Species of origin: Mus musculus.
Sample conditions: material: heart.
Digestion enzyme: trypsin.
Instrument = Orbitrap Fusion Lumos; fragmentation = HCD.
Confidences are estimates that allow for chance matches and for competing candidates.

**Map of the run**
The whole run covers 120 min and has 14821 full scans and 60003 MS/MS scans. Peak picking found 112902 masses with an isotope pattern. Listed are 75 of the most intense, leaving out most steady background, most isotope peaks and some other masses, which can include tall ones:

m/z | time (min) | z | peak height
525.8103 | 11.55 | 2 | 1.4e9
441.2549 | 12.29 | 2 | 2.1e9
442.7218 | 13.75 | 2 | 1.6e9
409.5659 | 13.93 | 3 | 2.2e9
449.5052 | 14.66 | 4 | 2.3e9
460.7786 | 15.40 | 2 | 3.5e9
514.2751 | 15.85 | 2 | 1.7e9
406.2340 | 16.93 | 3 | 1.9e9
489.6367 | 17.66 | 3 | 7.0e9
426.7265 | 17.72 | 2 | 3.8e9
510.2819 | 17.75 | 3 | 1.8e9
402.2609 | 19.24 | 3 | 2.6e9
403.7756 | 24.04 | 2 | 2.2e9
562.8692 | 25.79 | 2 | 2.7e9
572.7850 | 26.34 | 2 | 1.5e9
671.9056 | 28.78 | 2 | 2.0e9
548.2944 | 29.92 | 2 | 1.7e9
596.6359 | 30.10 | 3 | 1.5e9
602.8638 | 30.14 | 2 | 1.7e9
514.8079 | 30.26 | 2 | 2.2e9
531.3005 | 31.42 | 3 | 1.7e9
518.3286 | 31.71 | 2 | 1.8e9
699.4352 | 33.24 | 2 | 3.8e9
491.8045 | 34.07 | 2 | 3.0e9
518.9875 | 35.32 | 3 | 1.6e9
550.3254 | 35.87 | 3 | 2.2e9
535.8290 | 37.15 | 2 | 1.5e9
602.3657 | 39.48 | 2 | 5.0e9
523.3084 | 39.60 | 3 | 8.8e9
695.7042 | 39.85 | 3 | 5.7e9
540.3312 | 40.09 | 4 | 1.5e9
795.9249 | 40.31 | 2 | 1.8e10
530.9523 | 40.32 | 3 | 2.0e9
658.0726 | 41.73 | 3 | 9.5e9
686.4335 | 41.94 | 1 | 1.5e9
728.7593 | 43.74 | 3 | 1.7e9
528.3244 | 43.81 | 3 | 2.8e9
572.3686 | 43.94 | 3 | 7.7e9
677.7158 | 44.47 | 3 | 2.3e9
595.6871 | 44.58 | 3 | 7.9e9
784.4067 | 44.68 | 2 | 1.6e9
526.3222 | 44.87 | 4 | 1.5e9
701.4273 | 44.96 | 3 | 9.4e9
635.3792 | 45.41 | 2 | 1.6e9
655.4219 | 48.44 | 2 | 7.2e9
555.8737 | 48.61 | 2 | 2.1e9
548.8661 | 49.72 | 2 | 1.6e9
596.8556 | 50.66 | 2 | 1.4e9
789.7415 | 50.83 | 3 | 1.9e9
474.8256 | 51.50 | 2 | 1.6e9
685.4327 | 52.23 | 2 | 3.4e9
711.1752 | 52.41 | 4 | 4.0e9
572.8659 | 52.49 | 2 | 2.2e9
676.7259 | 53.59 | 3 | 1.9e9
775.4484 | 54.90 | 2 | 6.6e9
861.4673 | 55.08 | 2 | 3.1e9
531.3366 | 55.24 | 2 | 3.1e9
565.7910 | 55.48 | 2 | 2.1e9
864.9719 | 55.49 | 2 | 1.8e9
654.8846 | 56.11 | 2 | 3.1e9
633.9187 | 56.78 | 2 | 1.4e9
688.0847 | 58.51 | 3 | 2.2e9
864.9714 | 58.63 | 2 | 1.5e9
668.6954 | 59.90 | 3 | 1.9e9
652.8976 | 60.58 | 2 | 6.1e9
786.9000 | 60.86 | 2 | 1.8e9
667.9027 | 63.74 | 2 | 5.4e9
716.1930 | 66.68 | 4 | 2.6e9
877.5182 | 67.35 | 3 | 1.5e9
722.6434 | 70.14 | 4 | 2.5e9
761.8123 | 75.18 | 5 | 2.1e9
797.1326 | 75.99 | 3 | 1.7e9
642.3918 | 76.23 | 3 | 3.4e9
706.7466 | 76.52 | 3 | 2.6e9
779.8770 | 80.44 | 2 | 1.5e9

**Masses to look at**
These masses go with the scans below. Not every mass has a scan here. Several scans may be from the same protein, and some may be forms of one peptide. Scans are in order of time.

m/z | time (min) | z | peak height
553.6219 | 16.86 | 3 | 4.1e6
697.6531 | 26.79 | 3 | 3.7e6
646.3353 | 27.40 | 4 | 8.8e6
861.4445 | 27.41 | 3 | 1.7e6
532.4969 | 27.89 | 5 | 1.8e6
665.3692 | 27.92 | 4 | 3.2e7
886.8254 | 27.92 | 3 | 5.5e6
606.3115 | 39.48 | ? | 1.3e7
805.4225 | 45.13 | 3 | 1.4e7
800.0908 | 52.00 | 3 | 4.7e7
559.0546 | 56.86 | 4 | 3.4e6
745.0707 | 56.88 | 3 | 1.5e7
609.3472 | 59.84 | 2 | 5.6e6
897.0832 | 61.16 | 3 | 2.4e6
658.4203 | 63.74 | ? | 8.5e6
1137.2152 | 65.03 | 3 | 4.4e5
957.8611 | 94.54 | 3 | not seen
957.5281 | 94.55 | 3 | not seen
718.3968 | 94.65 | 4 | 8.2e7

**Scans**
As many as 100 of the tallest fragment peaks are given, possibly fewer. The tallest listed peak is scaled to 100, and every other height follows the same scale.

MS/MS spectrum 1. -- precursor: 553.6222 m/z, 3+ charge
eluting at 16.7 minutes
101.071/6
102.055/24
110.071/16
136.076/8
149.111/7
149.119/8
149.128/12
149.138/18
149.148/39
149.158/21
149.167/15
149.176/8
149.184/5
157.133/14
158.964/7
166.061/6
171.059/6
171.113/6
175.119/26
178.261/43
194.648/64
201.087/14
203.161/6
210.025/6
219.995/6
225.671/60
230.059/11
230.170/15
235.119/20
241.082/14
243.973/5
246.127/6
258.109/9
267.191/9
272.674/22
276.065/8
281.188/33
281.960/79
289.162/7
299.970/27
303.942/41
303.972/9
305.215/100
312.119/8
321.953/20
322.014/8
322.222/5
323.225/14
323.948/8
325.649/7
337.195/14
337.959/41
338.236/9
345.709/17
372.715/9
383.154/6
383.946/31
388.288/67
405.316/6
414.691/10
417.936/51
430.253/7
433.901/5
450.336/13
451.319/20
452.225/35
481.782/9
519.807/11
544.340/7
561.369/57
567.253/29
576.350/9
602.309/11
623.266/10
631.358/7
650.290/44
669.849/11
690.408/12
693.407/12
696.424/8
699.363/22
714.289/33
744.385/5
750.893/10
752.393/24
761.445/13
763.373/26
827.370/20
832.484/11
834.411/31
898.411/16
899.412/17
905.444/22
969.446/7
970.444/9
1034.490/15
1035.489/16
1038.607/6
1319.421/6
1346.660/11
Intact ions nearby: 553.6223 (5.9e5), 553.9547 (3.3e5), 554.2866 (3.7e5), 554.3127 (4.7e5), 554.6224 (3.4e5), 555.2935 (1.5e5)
Labelled peaks:
y1 175.119
y2 289.162
y3 452.225
y4 567.253
y5 714.289
y6 827.370
y7 898.411
y8 969.446
b2 561.369
b2^2 281.188
b3 690.408
b3^2 345.709
b4 761.445
b5 832.484
y5-CH4SO 650.290
y6-CH4SO 763.373
y7-CH4SO 834.411
y8-CH4SO 905.444
y9-CH4SO 1034.490
b2-NH3 544.340
b2-NH3^2 272.674
b3-NH3^2 337.195
b4-NH3^2 372.715
a1 405.316
Imm-Q 101.071
Imm-E 102.055
Imm-Y 136.076
intact tag 305.215
y7 13C 899.412
y9-CH4SO 13C 1035.489
First choice: K[TMTpro]QEAAIM[Oxidation]DYNR
Chance of being right: 0.99
From: Laminin subunit gamma-1 (Lamc1, P02468)

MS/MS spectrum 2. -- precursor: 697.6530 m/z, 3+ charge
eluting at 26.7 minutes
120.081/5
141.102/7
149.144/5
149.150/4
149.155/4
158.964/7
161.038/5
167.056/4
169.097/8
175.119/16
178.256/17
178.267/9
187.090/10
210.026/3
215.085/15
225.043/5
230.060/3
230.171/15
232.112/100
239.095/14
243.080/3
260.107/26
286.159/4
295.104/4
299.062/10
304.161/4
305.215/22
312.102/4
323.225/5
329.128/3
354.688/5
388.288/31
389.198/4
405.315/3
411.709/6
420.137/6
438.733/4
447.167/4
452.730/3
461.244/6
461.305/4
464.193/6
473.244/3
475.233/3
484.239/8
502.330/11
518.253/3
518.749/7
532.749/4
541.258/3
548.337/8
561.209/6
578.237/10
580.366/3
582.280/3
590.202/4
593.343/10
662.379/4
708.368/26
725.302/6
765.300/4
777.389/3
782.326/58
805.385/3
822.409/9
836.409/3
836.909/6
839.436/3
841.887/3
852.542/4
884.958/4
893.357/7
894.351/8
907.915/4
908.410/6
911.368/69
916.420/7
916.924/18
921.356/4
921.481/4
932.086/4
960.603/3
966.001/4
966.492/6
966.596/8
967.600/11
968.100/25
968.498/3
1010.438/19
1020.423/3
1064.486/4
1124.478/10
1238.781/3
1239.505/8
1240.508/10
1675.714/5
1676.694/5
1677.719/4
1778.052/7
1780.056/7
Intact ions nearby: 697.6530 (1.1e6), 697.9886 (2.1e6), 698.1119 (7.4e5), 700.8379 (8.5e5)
Labelled peaks:
y1 175.119
y2 304.161
y3 464.193
y4 578.237
y5 725.302
y6 782.326
y7 911.368
y8 1010.438
y9 1124.478
y10 1239.505
y11^2 836.409
y12^2 916.420
b2 260.107
b3 420.137
b5^2 484.239
b6^2 541.258
y3-NH3 447.167
y4-NH3 561.209
y6-NH3 765.300
y7-H2O 893.357
y12-NH3^2 907.915
b5-H2O^2 475.233
b6-NH3 1064.486
b6-NH3^2 532.749
b7-NH3^2 582.280
a2 232.112
internal-K[TMTpro]D 548.337
internal-C[Carbamidomethyl]K[TMTpro] 593.343
internal-K[TMTpro]DN 662.379
internal-C[Carbamidomethyl]K[TMTpro]D 708.368
internal-C[Carbamidomethyl]K[TMTpro]DN 822.409
Imm-F 120.081
intact tag 305.215
y11^2 13C 836.909
y12-NH3^2 13C 908.410
y10 13C 1240.508
First choice: C[Carbamidomethyl]VC[Carbamidomethyl]K[TMTpro]DNVEGFNC[Carbamidomethyl]ER
Chance of being right: 0.99
From: Laminin subunit gamma-1 (Lamc1, P02468)

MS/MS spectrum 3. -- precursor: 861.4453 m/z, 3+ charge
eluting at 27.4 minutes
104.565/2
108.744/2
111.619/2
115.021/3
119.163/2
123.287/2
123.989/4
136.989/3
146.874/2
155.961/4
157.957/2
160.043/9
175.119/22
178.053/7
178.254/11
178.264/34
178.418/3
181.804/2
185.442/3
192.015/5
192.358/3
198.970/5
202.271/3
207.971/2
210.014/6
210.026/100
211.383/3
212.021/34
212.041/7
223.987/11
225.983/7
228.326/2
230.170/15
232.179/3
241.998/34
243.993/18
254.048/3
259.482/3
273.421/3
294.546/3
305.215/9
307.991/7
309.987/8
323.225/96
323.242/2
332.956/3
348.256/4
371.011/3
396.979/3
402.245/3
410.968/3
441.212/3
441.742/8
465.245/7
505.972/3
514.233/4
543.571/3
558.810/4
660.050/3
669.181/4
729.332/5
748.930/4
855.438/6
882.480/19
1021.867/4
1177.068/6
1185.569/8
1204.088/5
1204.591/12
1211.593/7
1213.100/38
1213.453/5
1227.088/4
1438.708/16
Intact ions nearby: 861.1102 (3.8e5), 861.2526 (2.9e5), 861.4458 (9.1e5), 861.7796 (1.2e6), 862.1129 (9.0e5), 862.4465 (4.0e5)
Labelled peaks:
y1 175.119
y4 882.480
y4^2 441.742
y7 1185.569
y10 1438.708
b1 465.245
b13^2 1204.591
prec-H2O^3 855.438
intact tag 305.215
First choice: [TMTpro]-C[Carbamidomethyl]SC[Carbamidomethyl]K[TMTpro]PGVMGDK[TMTpro]C[Carbamidomethyl]DR
Chance of being right: 0.90
From: Laminin subunit gamma-1 (Lamc1, P02468)

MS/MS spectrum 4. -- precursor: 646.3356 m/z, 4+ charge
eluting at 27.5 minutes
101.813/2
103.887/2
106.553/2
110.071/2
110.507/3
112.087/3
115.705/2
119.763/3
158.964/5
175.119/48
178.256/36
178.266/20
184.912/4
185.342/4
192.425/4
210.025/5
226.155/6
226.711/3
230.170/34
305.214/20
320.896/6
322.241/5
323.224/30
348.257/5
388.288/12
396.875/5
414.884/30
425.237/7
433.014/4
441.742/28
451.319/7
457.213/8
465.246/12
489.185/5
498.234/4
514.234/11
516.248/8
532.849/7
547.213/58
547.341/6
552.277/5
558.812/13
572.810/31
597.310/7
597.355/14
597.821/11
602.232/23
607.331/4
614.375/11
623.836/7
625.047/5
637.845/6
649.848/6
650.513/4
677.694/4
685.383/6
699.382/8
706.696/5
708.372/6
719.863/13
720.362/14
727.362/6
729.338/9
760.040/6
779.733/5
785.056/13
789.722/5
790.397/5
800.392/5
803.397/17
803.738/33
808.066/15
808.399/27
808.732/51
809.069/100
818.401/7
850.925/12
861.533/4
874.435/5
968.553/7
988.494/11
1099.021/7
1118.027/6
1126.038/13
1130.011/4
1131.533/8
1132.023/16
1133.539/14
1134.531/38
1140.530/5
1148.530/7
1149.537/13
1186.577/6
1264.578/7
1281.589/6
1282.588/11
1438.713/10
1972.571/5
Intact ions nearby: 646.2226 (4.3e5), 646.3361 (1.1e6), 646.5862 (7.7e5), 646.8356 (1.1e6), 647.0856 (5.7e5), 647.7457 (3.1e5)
Same neutral mass as scan 3, in a different charge state and at about the same time. The peaks in common include scan 3's b1, y1, y4^2 and y10.
Labelled peaks:
y1 175.119
y4^2 441.742
y10 1438.713
y10^2 719.863
y13^3 706.696
b1 465.246
b2 552.277
b4^2 572.810
b6^2 649.848
b7^2 699.382
b10^2 850.925
Imm-R-NH3 112.087
intact tag 305.214
y10^2 13C 720.362
First choice: [TMTpro]-C[Carbamidomethyl]SC[Carbamidomethyl]K[TMTpro]PGVMGDK[TMTpro]C[Carbamidomethyl]DR
Chance of being right: 0.99
From: Laminin subunit gamma-1 (Lamc1, P02468)

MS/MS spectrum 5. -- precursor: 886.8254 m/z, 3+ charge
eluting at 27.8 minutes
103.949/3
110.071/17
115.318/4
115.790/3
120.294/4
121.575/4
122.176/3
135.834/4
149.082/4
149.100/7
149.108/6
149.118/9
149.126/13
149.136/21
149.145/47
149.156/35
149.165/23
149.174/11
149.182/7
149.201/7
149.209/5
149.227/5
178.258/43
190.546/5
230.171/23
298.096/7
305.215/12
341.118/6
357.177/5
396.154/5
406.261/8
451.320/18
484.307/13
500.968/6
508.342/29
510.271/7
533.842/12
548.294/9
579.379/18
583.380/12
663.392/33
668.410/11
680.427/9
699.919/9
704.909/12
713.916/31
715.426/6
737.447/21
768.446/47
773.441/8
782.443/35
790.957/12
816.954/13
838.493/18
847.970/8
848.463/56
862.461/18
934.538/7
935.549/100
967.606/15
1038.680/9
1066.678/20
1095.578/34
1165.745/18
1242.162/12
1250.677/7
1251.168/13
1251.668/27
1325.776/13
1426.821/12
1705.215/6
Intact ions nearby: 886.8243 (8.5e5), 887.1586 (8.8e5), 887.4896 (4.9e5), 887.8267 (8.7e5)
Labelled peaks:
y1 451.320
y2 508.342
y3 579.379
y4 680.427
y5 737.447
y6 838.493
y7 935.549
y8 1095.578
y8^2 548.294
b1 406.261
b3 967.606
b3^2 484.307
b4 1066.678
b4^2 533.842
b5 1165.745
b5^2 583.380
b6 1325.776
b6^2 663.392
b7 1426.821
b7^2 713.916
b8^2 782.443
b9^2 862.461
b7-H2O^2 704.909
b8-H2O^2 773.441
a4 1038.680
internal-HC[Carbamidomethyl] 298.096
internal-PTGT 357.177
Imm-H 110.071
intact tag 305.215
First choice: [TMTpro]-TK[TMTpro]EVVC[Carbamidomethyl]THC[Carbamidomethyl]PTGTAGK[TMTpro]
Chance of being right: 0.99
From: Laminin subunit gamma-1 (Lamc1, P02468)

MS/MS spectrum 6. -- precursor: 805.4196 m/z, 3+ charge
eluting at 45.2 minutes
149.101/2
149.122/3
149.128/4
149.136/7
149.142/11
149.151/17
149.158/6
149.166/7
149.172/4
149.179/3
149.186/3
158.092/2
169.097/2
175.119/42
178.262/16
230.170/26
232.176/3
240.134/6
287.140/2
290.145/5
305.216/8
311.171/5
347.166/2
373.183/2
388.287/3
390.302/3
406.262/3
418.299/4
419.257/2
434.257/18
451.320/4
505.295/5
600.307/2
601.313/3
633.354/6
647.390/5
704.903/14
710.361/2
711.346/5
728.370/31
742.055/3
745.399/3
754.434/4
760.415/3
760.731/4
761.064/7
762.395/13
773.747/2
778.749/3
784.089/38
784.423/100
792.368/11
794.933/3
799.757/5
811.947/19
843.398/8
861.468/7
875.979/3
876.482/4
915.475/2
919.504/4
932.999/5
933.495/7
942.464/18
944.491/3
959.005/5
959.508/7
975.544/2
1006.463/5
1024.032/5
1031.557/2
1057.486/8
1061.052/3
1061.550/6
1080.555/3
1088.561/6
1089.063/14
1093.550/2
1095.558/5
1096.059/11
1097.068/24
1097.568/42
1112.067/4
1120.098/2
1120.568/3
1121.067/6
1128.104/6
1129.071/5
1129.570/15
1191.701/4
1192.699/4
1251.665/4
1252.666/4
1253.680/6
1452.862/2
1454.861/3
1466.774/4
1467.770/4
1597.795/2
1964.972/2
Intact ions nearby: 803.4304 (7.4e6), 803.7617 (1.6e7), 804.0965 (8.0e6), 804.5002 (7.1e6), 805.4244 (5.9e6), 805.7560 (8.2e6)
Labelled peaks:
y1 175.119
y2 290.145
y6 792.368
y8 1006.463
b1 434.257
b2 505.295
b3 633.354
b4 762.395
b5 861.468
b6^2 647.390
b7^2 704.903
b8^2 754.434
b9^2 811.947
b10^2 875.979
b11^2 932.999
b14^2 1120.568
y1-NH3 158.092
y3-CH4SO 373.183
y5-CH4SO 600.307
y6-CH4SO 728.370
y7-CH4SO 843.398
y8-CH4SO 942.464
y9-CH4SO 1057.486
b14-NH3^2 1112.067
a1 406.262
prec-CH4SO^3 784.089
intact tag 305.216
prec-CH4SO^3 13C 784.423
b10^2 13C 876.482
b11^2 13C 933.495
b14^2 13C 1121.067
First choice: [TMTpro]-EAQEVK[TMTpro]DVDQNLM[Oxidation]DR
Chance of being right: 0.99
From: Laminin subunit gamma-1 (Lamc1, P02468)

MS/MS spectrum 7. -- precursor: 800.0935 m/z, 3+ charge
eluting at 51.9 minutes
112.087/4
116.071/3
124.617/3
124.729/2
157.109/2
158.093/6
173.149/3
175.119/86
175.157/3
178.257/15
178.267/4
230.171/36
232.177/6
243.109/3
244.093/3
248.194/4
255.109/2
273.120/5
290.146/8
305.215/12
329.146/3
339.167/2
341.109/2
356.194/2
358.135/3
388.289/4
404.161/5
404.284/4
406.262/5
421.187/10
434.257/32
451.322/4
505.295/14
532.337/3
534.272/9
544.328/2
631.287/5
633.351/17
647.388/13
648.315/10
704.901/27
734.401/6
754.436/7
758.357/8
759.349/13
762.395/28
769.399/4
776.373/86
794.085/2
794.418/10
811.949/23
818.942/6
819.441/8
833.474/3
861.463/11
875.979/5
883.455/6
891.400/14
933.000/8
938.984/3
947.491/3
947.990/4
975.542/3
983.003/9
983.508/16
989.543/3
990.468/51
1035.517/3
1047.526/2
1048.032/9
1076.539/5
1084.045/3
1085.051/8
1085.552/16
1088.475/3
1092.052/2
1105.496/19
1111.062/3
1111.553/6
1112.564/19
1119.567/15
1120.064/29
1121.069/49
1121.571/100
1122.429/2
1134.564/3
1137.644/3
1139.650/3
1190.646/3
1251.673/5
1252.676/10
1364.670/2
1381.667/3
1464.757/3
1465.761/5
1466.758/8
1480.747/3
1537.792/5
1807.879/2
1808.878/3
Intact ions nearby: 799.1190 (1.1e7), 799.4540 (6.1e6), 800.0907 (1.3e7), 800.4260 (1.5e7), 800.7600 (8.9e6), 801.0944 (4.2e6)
Against scan 6, the neutral mass is about 15.98 Da lighter. The peaks in common include scan 6's b6^2, b7^2, b8^2, b9^2, b10^2, b11^2, y1 and y2. Shifted by that mass: scan 6's y6 to 776.373, y8 to 990.468.
Labelled peaks:
y1 175.119
y2 290.146
y3 421.187
y4 534.272
y5 648.315
y6 776.373
y7 891.400
y8 990.468
y9 1105.496
y10 1537.792
y10^2 769.399
y11^2 818.942
y12^2 883.455
y13^2 947.491
y14^2 983.003
b1 434.257
b2 505.295
b3 633.351
b4 762.395
b5 861.463
b6^2 647.388
b7^2 704.901
b8^2 754.436
b9^2 811.949
b10^2 875.979
b11^2 933.000
b12^2 989.543
y1-H2O 157.109
y1-NH3 158.093
y2-NH3 273.120
y3-NH3 404.161
y5-NH3 631.287
y6-H2O 758.357
y6-NH3 759.349
y9-NH3 1088.475
y13-NH3^2 938.984
a1 406.262
a4 734.401
a5 833.474
prec-H2O^3 794.085
prec-NH3^3 794.418
internal-QN 243.109
internal-DQ 244.093
internal-AQE 329.146
internal-QNL 356.194
internal-DQN 358.135
Imm-R-NH3 112.087
intact tag 305.215
y11^2 13C 819.441
y13^2 13C 947.990
y14^2 13C 983.508
First choice: [TMTpro]-EAQEVK[TMTpro]DVDQNLMDR
Chance of being right: 0.99
From: Laminin subunit gamma-1 (Lamc1, P02468)

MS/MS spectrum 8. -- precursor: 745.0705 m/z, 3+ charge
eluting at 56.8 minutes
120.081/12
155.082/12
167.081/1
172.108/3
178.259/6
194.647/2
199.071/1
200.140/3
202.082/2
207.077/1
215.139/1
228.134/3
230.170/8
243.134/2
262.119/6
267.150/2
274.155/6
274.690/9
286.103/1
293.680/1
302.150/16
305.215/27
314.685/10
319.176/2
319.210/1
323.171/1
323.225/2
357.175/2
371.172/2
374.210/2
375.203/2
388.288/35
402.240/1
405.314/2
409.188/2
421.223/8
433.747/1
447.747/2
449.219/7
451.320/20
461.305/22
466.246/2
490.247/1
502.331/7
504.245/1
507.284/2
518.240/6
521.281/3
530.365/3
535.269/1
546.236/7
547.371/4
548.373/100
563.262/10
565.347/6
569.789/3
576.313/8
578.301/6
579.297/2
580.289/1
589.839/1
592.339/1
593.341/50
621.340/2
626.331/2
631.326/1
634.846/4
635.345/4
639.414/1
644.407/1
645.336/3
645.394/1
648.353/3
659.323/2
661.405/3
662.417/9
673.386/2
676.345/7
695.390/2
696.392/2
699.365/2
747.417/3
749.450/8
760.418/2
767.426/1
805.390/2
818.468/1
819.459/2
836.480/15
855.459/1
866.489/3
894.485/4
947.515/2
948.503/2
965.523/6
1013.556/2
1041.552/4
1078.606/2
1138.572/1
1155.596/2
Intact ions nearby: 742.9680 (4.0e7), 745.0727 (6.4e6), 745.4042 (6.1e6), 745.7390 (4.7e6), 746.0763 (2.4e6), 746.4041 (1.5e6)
Labelled peaks:
y1 451.320
y2 548.373
y2^2 274.690
y3 662.417
y4 749.450
y5 836.480
y6 965.523
y7 1078.606
b2 593.341
b4 747.417
b4^2 374.210
b5 894.485
b5^2 447.747
b6 1041.552
b6^2 521.281
b7 1155.596
b7^2 578.301
b8^2 634.846
b9^2 699.365
y2-H2O 530.365
y3-H2O 644.407
y3-NH3 645.394
y5-H2O 818.468
y5-NH3 819.459
y6-H2O 947.515
y6-NH3 948.503
b2-NH3 576.313
b7-NH3 1138.572
b7-NH3^2 569.789
b8-NH3^2 626.331
a2 565.347
a5 866.489
a6 1013.556
internal-PG 155.082
internal-NL-CO 200.140
internal-SN 202.082
internal-LE-CO 215.139
internal-NL 228.134
internal-LE 243.134
internal-FN 262.119
internal-PGF 302.150
internal-NLE 357.175
internal-FNL 375.203
internal-FFN 409.188
internal-PGFF 449.219
internal-FNLE 504.245
internal-PGFFN 563.262
internal-PGFFNL 676.345
Imm-F 120.081
intact tag 305.215
b8^2 13C 635.345
First choice: C[Carbamidomethyl]K[TMTpro]PGFFNLESSNPK[TMTpro]
Chance of being right: 0.99
From: Laminin subunit gamma-1 (Lamc1, P02468)

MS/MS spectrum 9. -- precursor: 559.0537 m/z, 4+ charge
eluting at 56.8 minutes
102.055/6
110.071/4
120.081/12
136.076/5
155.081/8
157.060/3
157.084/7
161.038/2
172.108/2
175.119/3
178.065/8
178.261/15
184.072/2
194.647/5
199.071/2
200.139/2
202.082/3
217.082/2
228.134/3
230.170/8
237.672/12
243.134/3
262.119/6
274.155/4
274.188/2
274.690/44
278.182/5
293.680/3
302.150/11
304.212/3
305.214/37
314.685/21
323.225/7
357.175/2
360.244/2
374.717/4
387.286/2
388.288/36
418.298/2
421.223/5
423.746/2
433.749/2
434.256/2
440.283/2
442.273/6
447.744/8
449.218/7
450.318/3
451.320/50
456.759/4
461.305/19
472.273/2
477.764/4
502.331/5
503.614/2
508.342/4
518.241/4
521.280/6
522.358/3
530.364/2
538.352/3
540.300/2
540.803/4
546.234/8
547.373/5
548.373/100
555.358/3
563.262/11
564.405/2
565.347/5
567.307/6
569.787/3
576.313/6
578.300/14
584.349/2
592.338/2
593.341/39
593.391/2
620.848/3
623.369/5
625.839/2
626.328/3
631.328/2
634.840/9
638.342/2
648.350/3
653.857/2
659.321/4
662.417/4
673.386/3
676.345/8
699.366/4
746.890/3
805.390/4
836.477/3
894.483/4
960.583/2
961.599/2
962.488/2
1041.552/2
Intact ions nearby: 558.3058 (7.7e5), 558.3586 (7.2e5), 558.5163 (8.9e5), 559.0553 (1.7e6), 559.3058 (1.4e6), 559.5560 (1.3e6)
Same neutral mass as scan 8, in a different charge state and at about the same time. Shared peaks include scan 8's b7^2, b8^2, b9^2, y1, y2, y2^2, y3 and y5.
Labelled peaks:
y1 451.320
y2 548.373
y2^2 274.690
y3 662.417
y5 836.477
b2 593.341
b5 894.483
b5^2 447.744
b6 1041.552
b6^2 521.280
b7^2 578.300
b8^2 634.840
b9^2 699.366
y2-H2O 530.364
b2-NH3 576.313
b7-NH3^2 569.787
b8-H2O^2 625.839
b8-NH3^2 626.328
a2 565.347
internal-PG 155.081
internal-SN-H2O 184.072
internal-ES-H2O 199.071
internal-NL-CO 200.139
internal-SN 202.082
internal-ES 217.082
internal-NL 228.134
internal-LE 243.134
internal-FN 262.119
internal-PGF 302.150
internal-NLE 357.175
internal-PGFF 449.218
internal-PGFFN 563.262
internal-PGFFNL 676.345
Imm-E 102.055
Imm-F 120.081
intact tag 305.214
First choice: C[Carbamidomethyl]K[TMTpro]PGFFNLESSNPK[TMTpro]
Chance of being right: 0.99
From: Laminin subunit gamma-1 (Lamc1, P02468)

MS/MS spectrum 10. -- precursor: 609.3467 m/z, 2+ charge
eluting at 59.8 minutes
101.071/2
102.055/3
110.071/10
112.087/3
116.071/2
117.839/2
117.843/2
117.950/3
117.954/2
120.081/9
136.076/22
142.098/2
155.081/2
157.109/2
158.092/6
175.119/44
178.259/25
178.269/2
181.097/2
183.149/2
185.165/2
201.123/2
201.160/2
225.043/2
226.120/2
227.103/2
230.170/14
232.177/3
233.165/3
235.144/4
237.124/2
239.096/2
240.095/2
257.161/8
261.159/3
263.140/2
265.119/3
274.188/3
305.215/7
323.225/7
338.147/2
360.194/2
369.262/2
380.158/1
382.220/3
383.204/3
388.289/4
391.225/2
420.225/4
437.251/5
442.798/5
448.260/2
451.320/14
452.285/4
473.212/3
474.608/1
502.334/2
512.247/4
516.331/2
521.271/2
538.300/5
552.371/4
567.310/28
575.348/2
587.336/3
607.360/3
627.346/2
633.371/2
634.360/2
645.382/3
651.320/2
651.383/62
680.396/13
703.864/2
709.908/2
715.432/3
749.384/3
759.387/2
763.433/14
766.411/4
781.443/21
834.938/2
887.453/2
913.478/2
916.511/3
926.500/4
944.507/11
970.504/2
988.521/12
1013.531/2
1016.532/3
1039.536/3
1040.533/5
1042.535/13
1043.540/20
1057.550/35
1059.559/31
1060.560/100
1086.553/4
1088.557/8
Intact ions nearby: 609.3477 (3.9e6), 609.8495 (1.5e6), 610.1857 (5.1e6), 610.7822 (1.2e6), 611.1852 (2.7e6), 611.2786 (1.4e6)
Labelled peaks:
y1 175.119
y2 274.188
y3 437.251
y4 538.300
y5 651.383
y6 766.411
b1 452.285
b2 567.310
b3 680.396
b4 781.443
b5 944.507
y1-H2O 157.109
y1-NH3 158.092
y2-NH3 257.161
y3-NH3 420.225
y4-NH3 521.271
y5-H2O 633.371
y5-NH3 634.360
y6-NH3 749.384
b4-H2O 763.433
b5-H2O 926.500
a5 916.511
Imm-R-NH3 112.087
Imm-F 120.081
Imm-Y 136.076
intact tag 305.215
First choice: [TMTpro]-FDITYVR
Chance of being right: 0.99
From: Laminin subunit gamma-1 (Lamc1, P02468)

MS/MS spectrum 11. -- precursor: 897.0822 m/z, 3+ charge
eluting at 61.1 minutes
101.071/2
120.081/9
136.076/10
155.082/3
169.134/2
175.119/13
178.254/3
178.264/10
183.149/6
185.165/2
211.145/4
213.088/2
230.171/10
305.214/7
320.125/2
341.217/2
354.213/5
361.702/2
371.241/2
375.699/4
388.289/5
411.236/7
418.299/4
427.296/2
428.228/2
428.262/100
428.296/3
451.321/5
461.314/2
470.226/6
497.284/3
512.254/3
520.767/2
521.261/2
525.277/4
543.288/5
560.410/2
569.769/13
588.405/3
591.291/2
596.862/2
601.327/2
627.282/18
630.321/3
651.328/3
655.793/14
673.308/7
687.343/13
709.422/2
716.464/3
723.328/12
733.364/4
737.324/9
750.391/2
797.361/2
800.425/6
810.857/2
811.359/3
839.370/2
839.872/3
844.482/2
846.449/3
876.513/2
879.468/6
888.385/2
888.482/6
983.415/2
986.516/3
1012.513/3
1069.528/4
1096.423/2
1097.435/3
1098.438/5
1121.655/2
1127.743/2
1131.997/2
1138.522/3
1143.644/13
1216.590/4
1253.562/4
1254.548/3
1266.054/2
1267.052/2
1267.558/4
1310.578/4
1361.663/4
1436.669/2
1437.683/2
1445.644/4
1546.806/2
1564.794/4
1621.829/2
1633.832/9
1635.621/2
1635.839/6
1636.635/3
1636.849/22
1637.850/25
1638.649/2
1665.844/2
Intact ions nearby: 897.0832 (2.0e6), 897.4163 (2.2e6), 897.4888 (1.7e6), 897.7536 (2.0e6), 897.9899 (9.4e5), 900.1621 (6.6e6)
Labelled peaks:
y1 175.119
y3 371.241
y4 428.262
y5 543.288
y6 630.321
y7 687.343
y8 800.425
y10 1012.513
y11 1069.528
y12 1216.590
y14 1436.669
b1 461.314
b3 750.391
b3^2 375.699
b5^2 512.254
b6 1138.522
b6^2 569.769
b7 1253.562
b7^2 627.282
b8 1310.578
b8^2 655.793
b9^2 737.324
b10^2 810.857
b11^2 839.370
y3-NH3 354.213
y4-NH3 411.236
y9-H2O 879.468
y13-H2O 1361.663
b3-NH3 733.364
b4-NH3 846.449
internal-GP 155.082
internal-PL-CO 183.149
internal-PL 211.145
internal-DP 213.088
internal-FGD 320.125
internal-PLGSN[Deamidated] 470.226
Imm-F 120.081
Imm-Y 136.076
intact tag 305.214
b10^2 13C 811.359
b11^2 13C 839.872
y14 13C 1437.683
First choice: [TMTpro]-RC[Carbamidomethyl]ELC[Carbamidomethyl]DDGYFGDPLGSN[Deamidated]GPVR
Chance of being right: 0.99
From: Laminin subunit gamma-1 (Lamc1, P02468)

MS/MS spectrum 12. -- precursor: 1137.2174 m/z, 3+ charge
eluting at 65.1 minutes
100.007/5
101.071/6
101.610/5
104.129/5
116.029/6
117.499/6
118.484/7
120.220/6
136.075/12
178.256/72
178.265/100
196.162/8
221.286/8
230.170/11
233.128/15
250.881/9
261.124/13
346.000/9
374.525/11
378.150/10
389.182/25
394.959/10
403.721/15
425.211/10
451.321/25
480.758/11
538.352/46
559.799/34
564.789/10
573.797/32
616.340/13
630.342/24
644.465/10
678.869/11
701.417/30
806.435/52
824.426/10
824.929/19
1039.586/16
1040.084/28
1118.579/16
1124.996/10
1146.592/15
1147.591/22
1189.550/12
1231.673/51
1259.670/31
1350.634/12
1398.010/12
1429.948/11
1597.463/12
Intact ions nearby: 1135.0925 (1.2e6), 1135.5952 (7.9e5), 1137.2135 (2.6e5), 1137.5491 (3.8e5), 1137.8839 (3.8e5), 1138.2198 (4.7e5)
Labelled peaks:
y1 451.321
y2 538.352
y3 701.417
b4 806.435
b4^2 403.721
b6^2 480.758
b7 1146.592
b7^2 573.797
b8 1259.670
b8^2 630.342
b9^2 678.869
b11^2 824.426
b7-H2O^2 564.789
a8 1231.673
internal-PYQ 389.182
Imm-Q 101.071
Imm-Y 136.075
b11^2 13C 824.929
b7 13C 1147.591
First choice: [TMTpro]-TREDGPWIPYQYYSGSC[Carbamidomethyl]ENTYSK[TMTpro]
Chance of being right: 0.90
From: Laminin subunit gamma-1 (Lamc1, P02468)

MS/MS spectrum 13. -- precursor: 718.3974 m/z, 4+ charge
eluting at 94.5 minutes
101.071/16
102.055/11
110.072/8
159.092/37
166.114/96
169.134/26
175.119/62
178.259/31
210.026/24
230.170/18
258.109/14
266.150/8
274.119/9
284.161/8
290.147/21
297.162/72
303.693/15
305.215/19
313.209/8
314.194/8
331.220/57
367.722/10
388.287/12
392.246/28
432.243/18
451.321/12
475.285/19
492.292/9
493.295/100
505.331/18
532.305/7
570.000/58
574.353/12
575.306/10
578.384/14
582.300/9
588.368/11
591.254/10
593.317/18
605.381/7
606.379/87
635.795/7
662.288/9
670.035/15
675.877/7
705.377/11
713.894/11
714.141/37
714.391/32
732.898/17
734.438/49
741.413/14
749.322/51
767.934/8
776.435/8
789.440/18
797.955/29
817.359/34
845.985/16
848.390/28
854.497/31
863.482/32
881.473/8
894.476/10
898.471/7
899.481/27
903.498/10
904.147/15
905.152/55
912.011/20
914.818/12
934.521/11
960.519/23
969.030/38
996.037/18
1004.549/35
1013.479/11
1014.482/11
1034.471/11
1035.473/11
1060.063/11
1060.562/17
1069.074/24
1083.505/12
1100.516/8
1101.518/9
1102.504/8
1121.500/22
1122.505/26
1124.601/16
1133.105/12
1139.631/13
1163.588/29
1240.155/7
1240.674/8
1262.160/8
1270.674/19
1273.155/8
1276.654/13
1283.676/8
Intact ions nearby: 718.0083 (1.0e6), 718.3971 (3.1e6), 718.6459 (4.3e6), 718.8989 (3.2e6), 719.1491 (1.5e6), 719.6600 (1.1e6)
Labelled peaks:
y1 175.119
y2 331.220
y2^2 166.114
y4 593.317
y4^2 297.162
y9^2 741.413
y10^2 797.955
y10^3 532.305
y11^2 854.497
y11^3 570.000
y12^2 912.011
y13^2 969.030
y14^2 1004.549
y14^3 670.035
y15^2 1069.074
y16^2 1133.105
y18^2 1240.155
b1 392.246
b2 493.295
b3 606.379
b4 734.438
b5 863.482
b6 934.521
b8 1163.588
b15^2 1139.631
b17^2 1270.674
y2-H2O 313.209
y2-NH3 314.194
y4-H2O 575.306
y8-NH3^2 675.877
y9-NH3^2 732.898
y10-NH3^2 789.440
y11-NH3^2 845.985
y12-NH3^2 903.498
y13-NH3^2 960.519
y14-NH3^2 996.037
y15-H2O^2 1060.063
y15-NH3^2 1060.562
b2-H2O 475.285
b3-H2O 588.368
b17-NH3^2 1262.160
a3 578.384
prec-H2O^4 713.894
prec-NH3^4 714.141
internal-QE 258.109
Imm-Q 101.071
Imm-E 102.055
intact tag 305.215
prec-NH3^4 13C 714.391
First choice: [TMTpro]-STLQEANDILNNLK[TMTpro]DFDRR
Chance of being right: 0.99
From: Laminin subunit gamma-1 (Lamc1, P02468)

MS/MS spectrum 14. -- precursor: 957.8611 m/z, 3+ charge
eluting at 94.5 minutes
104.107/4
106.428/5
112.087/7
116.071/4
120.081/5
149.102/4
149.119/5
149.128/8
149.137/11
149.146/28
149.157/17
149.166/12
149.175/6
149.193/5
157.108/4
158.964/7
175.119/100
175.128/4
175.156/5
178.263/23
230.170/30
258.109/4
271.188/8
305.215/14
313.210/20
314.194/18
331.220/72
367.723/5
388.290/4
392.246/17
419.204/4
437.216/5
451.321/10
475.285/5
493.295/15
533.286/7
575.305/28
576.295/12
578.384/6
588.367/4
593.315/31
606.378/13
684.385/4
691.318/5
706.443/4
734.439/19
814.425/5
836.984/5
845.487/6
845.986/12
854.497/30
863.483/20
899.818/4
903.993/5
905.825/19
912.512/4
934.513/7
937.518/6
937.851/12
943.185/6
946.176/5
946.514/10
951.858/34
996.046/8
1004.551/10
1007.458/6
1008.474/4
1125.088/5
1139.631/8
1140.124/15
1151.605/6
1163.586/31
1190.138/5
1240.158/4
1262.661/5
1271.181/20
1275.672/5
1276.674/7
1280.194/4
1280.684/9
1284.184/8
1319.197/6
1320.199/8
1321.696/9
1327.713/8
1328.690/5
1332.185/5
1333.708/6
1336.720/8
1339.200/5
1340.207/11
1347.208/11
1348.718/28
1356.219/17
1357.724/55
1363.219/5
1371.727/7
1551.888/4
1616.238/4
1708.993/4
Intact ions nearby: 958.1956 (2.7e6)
Labelled peaks:
y1 175.119
y2 331.220
y4 593.315
y8^2 684.385
y11^2 854.497
y14^2 1004.551
y18^2 1240.158
b1 392.246
b2 493.295
b3 606.378
b4 734.439
b5 863.483
b6 934.513
b8 1163.586
b9 1276.674
b15^2 1139.631
b18^2 1348.718
y1-H2O 157.108
y2-H2O 313.210
y2-NH3 314.194
y4-H2O 575.305
y4-NH3 576.295
y5-NH3 691.318
y11-H2O^2 845.487
y11-NH3^2 845.986
y14-NH3^2 996.046
b2-H2O 475.285
b3-H2O 588.367
b18-NH3^2 1340.207
a3 578.384
a4 706.443
prec-NH3^3 951.858
internal-QE 258.109
internal-FDR 419.204
Imm-R-NH3 112.087
Imm-F 120.081
intact tag 305.215
b15^2 13C 1140.124
First choice: [TMTpro]-STLQEANDILNNLK[TMTpro]DFDRR selected as M+1
Chance of being right: 0.99
From: Laminin subunit gamma-1 (Lamc1, P02468)

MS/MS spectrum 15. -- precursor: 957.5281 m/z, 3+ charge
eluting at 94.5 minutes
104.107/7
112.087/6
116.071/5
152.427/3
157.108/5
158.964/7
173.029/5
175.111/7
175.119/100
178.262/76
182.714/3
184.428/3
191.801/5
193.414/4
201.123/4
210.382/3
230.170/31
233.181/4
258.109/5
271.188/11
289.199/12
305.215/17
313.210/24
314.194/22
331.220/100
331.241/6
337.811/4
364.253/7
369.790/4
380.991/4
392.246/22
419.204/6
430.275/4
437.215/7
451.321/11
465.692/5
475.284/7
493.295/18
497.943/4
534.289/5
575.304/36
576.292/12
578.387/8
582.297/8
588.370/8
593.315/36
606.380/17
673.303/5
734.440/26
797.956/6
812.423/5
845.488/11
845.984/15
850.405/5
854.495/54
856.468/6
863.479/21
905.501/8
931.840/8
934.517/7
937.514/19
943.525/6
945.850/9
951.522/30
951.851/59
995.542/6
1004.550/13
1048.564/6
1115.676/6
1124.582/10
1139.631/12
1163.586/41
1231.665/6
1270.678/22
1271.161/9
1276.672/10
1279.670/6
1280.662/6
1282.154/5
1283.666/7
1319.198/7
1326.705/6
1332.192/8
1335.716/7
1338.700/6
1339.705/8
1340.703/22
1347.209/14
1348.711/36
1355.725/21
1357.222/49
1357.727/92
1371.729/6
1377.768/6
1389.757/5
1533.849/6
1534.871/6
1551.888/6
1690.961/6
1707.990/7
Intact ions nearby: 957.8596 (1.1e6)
The same neutral mass as scan 13, at another charge and at about the same time. Shared peaks include that scan's b15^2, b17^2, y1, y2, y4, y10^2, y11^2 and y14^2.
Labelled peaks:
y1 175.119
y2 331.220
y4 593.315
y10^2 797.956
y11 1707.990
y11^2 854.495
y14^2 1004.550
b1 392.246
b2 493.295
b3 606.380
b4 734.440
b5 863.479
b6 934.517
b7 1048.564
b8 1163.586
b9 1276.672
b10 1389.757
b15^2 1139.631
b17^2 1270.678
y1-H2O 157.108
y2-H2O 313.210
y2-NH3 314.194
y4-H2O 575.304
y4-NH3 576.292
y11-NH3 1690.961
y11-H2O^2 845.488
y11-NH3^2 845.984
y14-H2O^2 995.542
y16-NH3^2 1124.582
b2-H2O 475.284
b3-H2O 588.370
a1 364.253
a3 578.387
prec-H2O^3 951.522
prec-NH3^3 951.851
internal-QE 258.109
internal-FDR 419.204
Imm-R-NH3 112.087
intact tag 305.215
First choice: [TMTpro]-STLQEANDILNNLK[TMTpro]DFDRR
Chance of being right: 0.99
From: Laminin subunit gamma-1 (Lamc1, P02468)

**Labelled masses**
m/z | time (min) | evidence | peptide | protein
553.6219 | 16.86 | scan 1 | K[TMTpro]QEAAIM[Oxidation]DYNR | Lamc1
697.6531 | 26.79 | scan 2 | C[Carbamidomethyl]VC[Carbamidomethyl]K[TMTpro]DNVEGFNC[Carbamidomethyl]ER | Lamc1
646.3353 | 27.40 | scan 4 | [TMTpro]-C[Carbamidomethyl]SC[Carbamidomethyl]K[TMTpro]PGVMGDK[TMTpro]C[Carbamidomethyl]DR | Lamc1
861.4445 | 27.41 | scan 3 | [TMTpro]-C[Carbamidomethyl]SC[Carbamidomethyl]K[TMTpro]PGVMGDK[TMTpro]C[Carbamidomethyl]DR | Lamc1
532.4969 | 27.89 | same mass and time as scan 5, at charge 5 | [TMTpro]-TK[TMTpro]EVVC[Carbamidomethyl]THC[Carbamidomethyl]PTGTAGK[TMTpro] | Lamc1
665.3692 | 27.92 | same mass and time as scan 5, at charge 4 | [TMTpro]-TK[TMTpro]EVVC[Carbamidomethyl]THC[Carbamidomethyl]PTGTAGK[TMTpro] | Lamc1
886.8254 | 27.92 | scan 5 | [TMTpro]-TK[TMTpro]EVVC[Carbamidomethyl]THC[Carbamidomethyl]PTGTAGK[TMTpro] | Lamc1
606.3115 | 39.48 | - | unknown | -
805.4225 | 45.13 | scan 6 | [TMTpro]-EAQEVK[TMTpro]DVDQNLM[Oxidation]DR | Lamc1
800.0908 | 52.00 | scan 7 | [TMTpro]-EAQEVK[TMTpro]DVDQNLMDR | Lamc1
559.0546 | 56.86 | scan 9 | C[Carbamidomethyl]K[TMTpro]PGFFNLESSNPK[TMTpro] | Lamc1
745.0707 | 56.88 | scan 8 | C[Carbamidomethyl]K[TMTpro]PGFFNLESSNPK[TMTpro] | Lamc1
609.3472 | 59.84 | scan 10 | [TMTpro]-FDITYVR | Lamc1
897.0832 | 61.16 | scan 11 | [TMTpro]-RC[Carbamidomethyl]ELC[Carbamidomethyl]DDGYFGDPLGSN[Deamidated]GPVR | Lamc1
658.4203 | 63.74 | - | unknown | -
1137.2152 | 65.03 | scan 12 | [TMTpro]-TREDGPWIPYQYYSGSC[Carbamidomethyl]ENTYSK[TMTpro] | Lamc1
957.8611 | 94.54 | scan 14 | [TMTpro]-STLQEANDILNNLK[TMTpro]DFDRR selected as M+1 | Lamc1
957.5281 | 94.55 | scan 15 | [TMTpro]-STLQEANDILNNLK[TMTpro]DFDRR | Lamc1
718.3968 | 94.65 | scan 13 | [TMTpro]-STLQEANDILNNLK[TMTpro]DFDRR | Lamc1

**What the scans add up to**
- Scans 1, 2, 3, 4, 5, 6, 7, 8, 9, 10, 11, 12, 13, 14 and 15: 10 peptides of Laminin subunit gamma-1 (Lamc1, P02468). These scans cover residues 141-147, 164-186, 414-427, 461-488, 785-821, 1086-1100, 1356-1374 and 1565-1575 of its 1607 residues.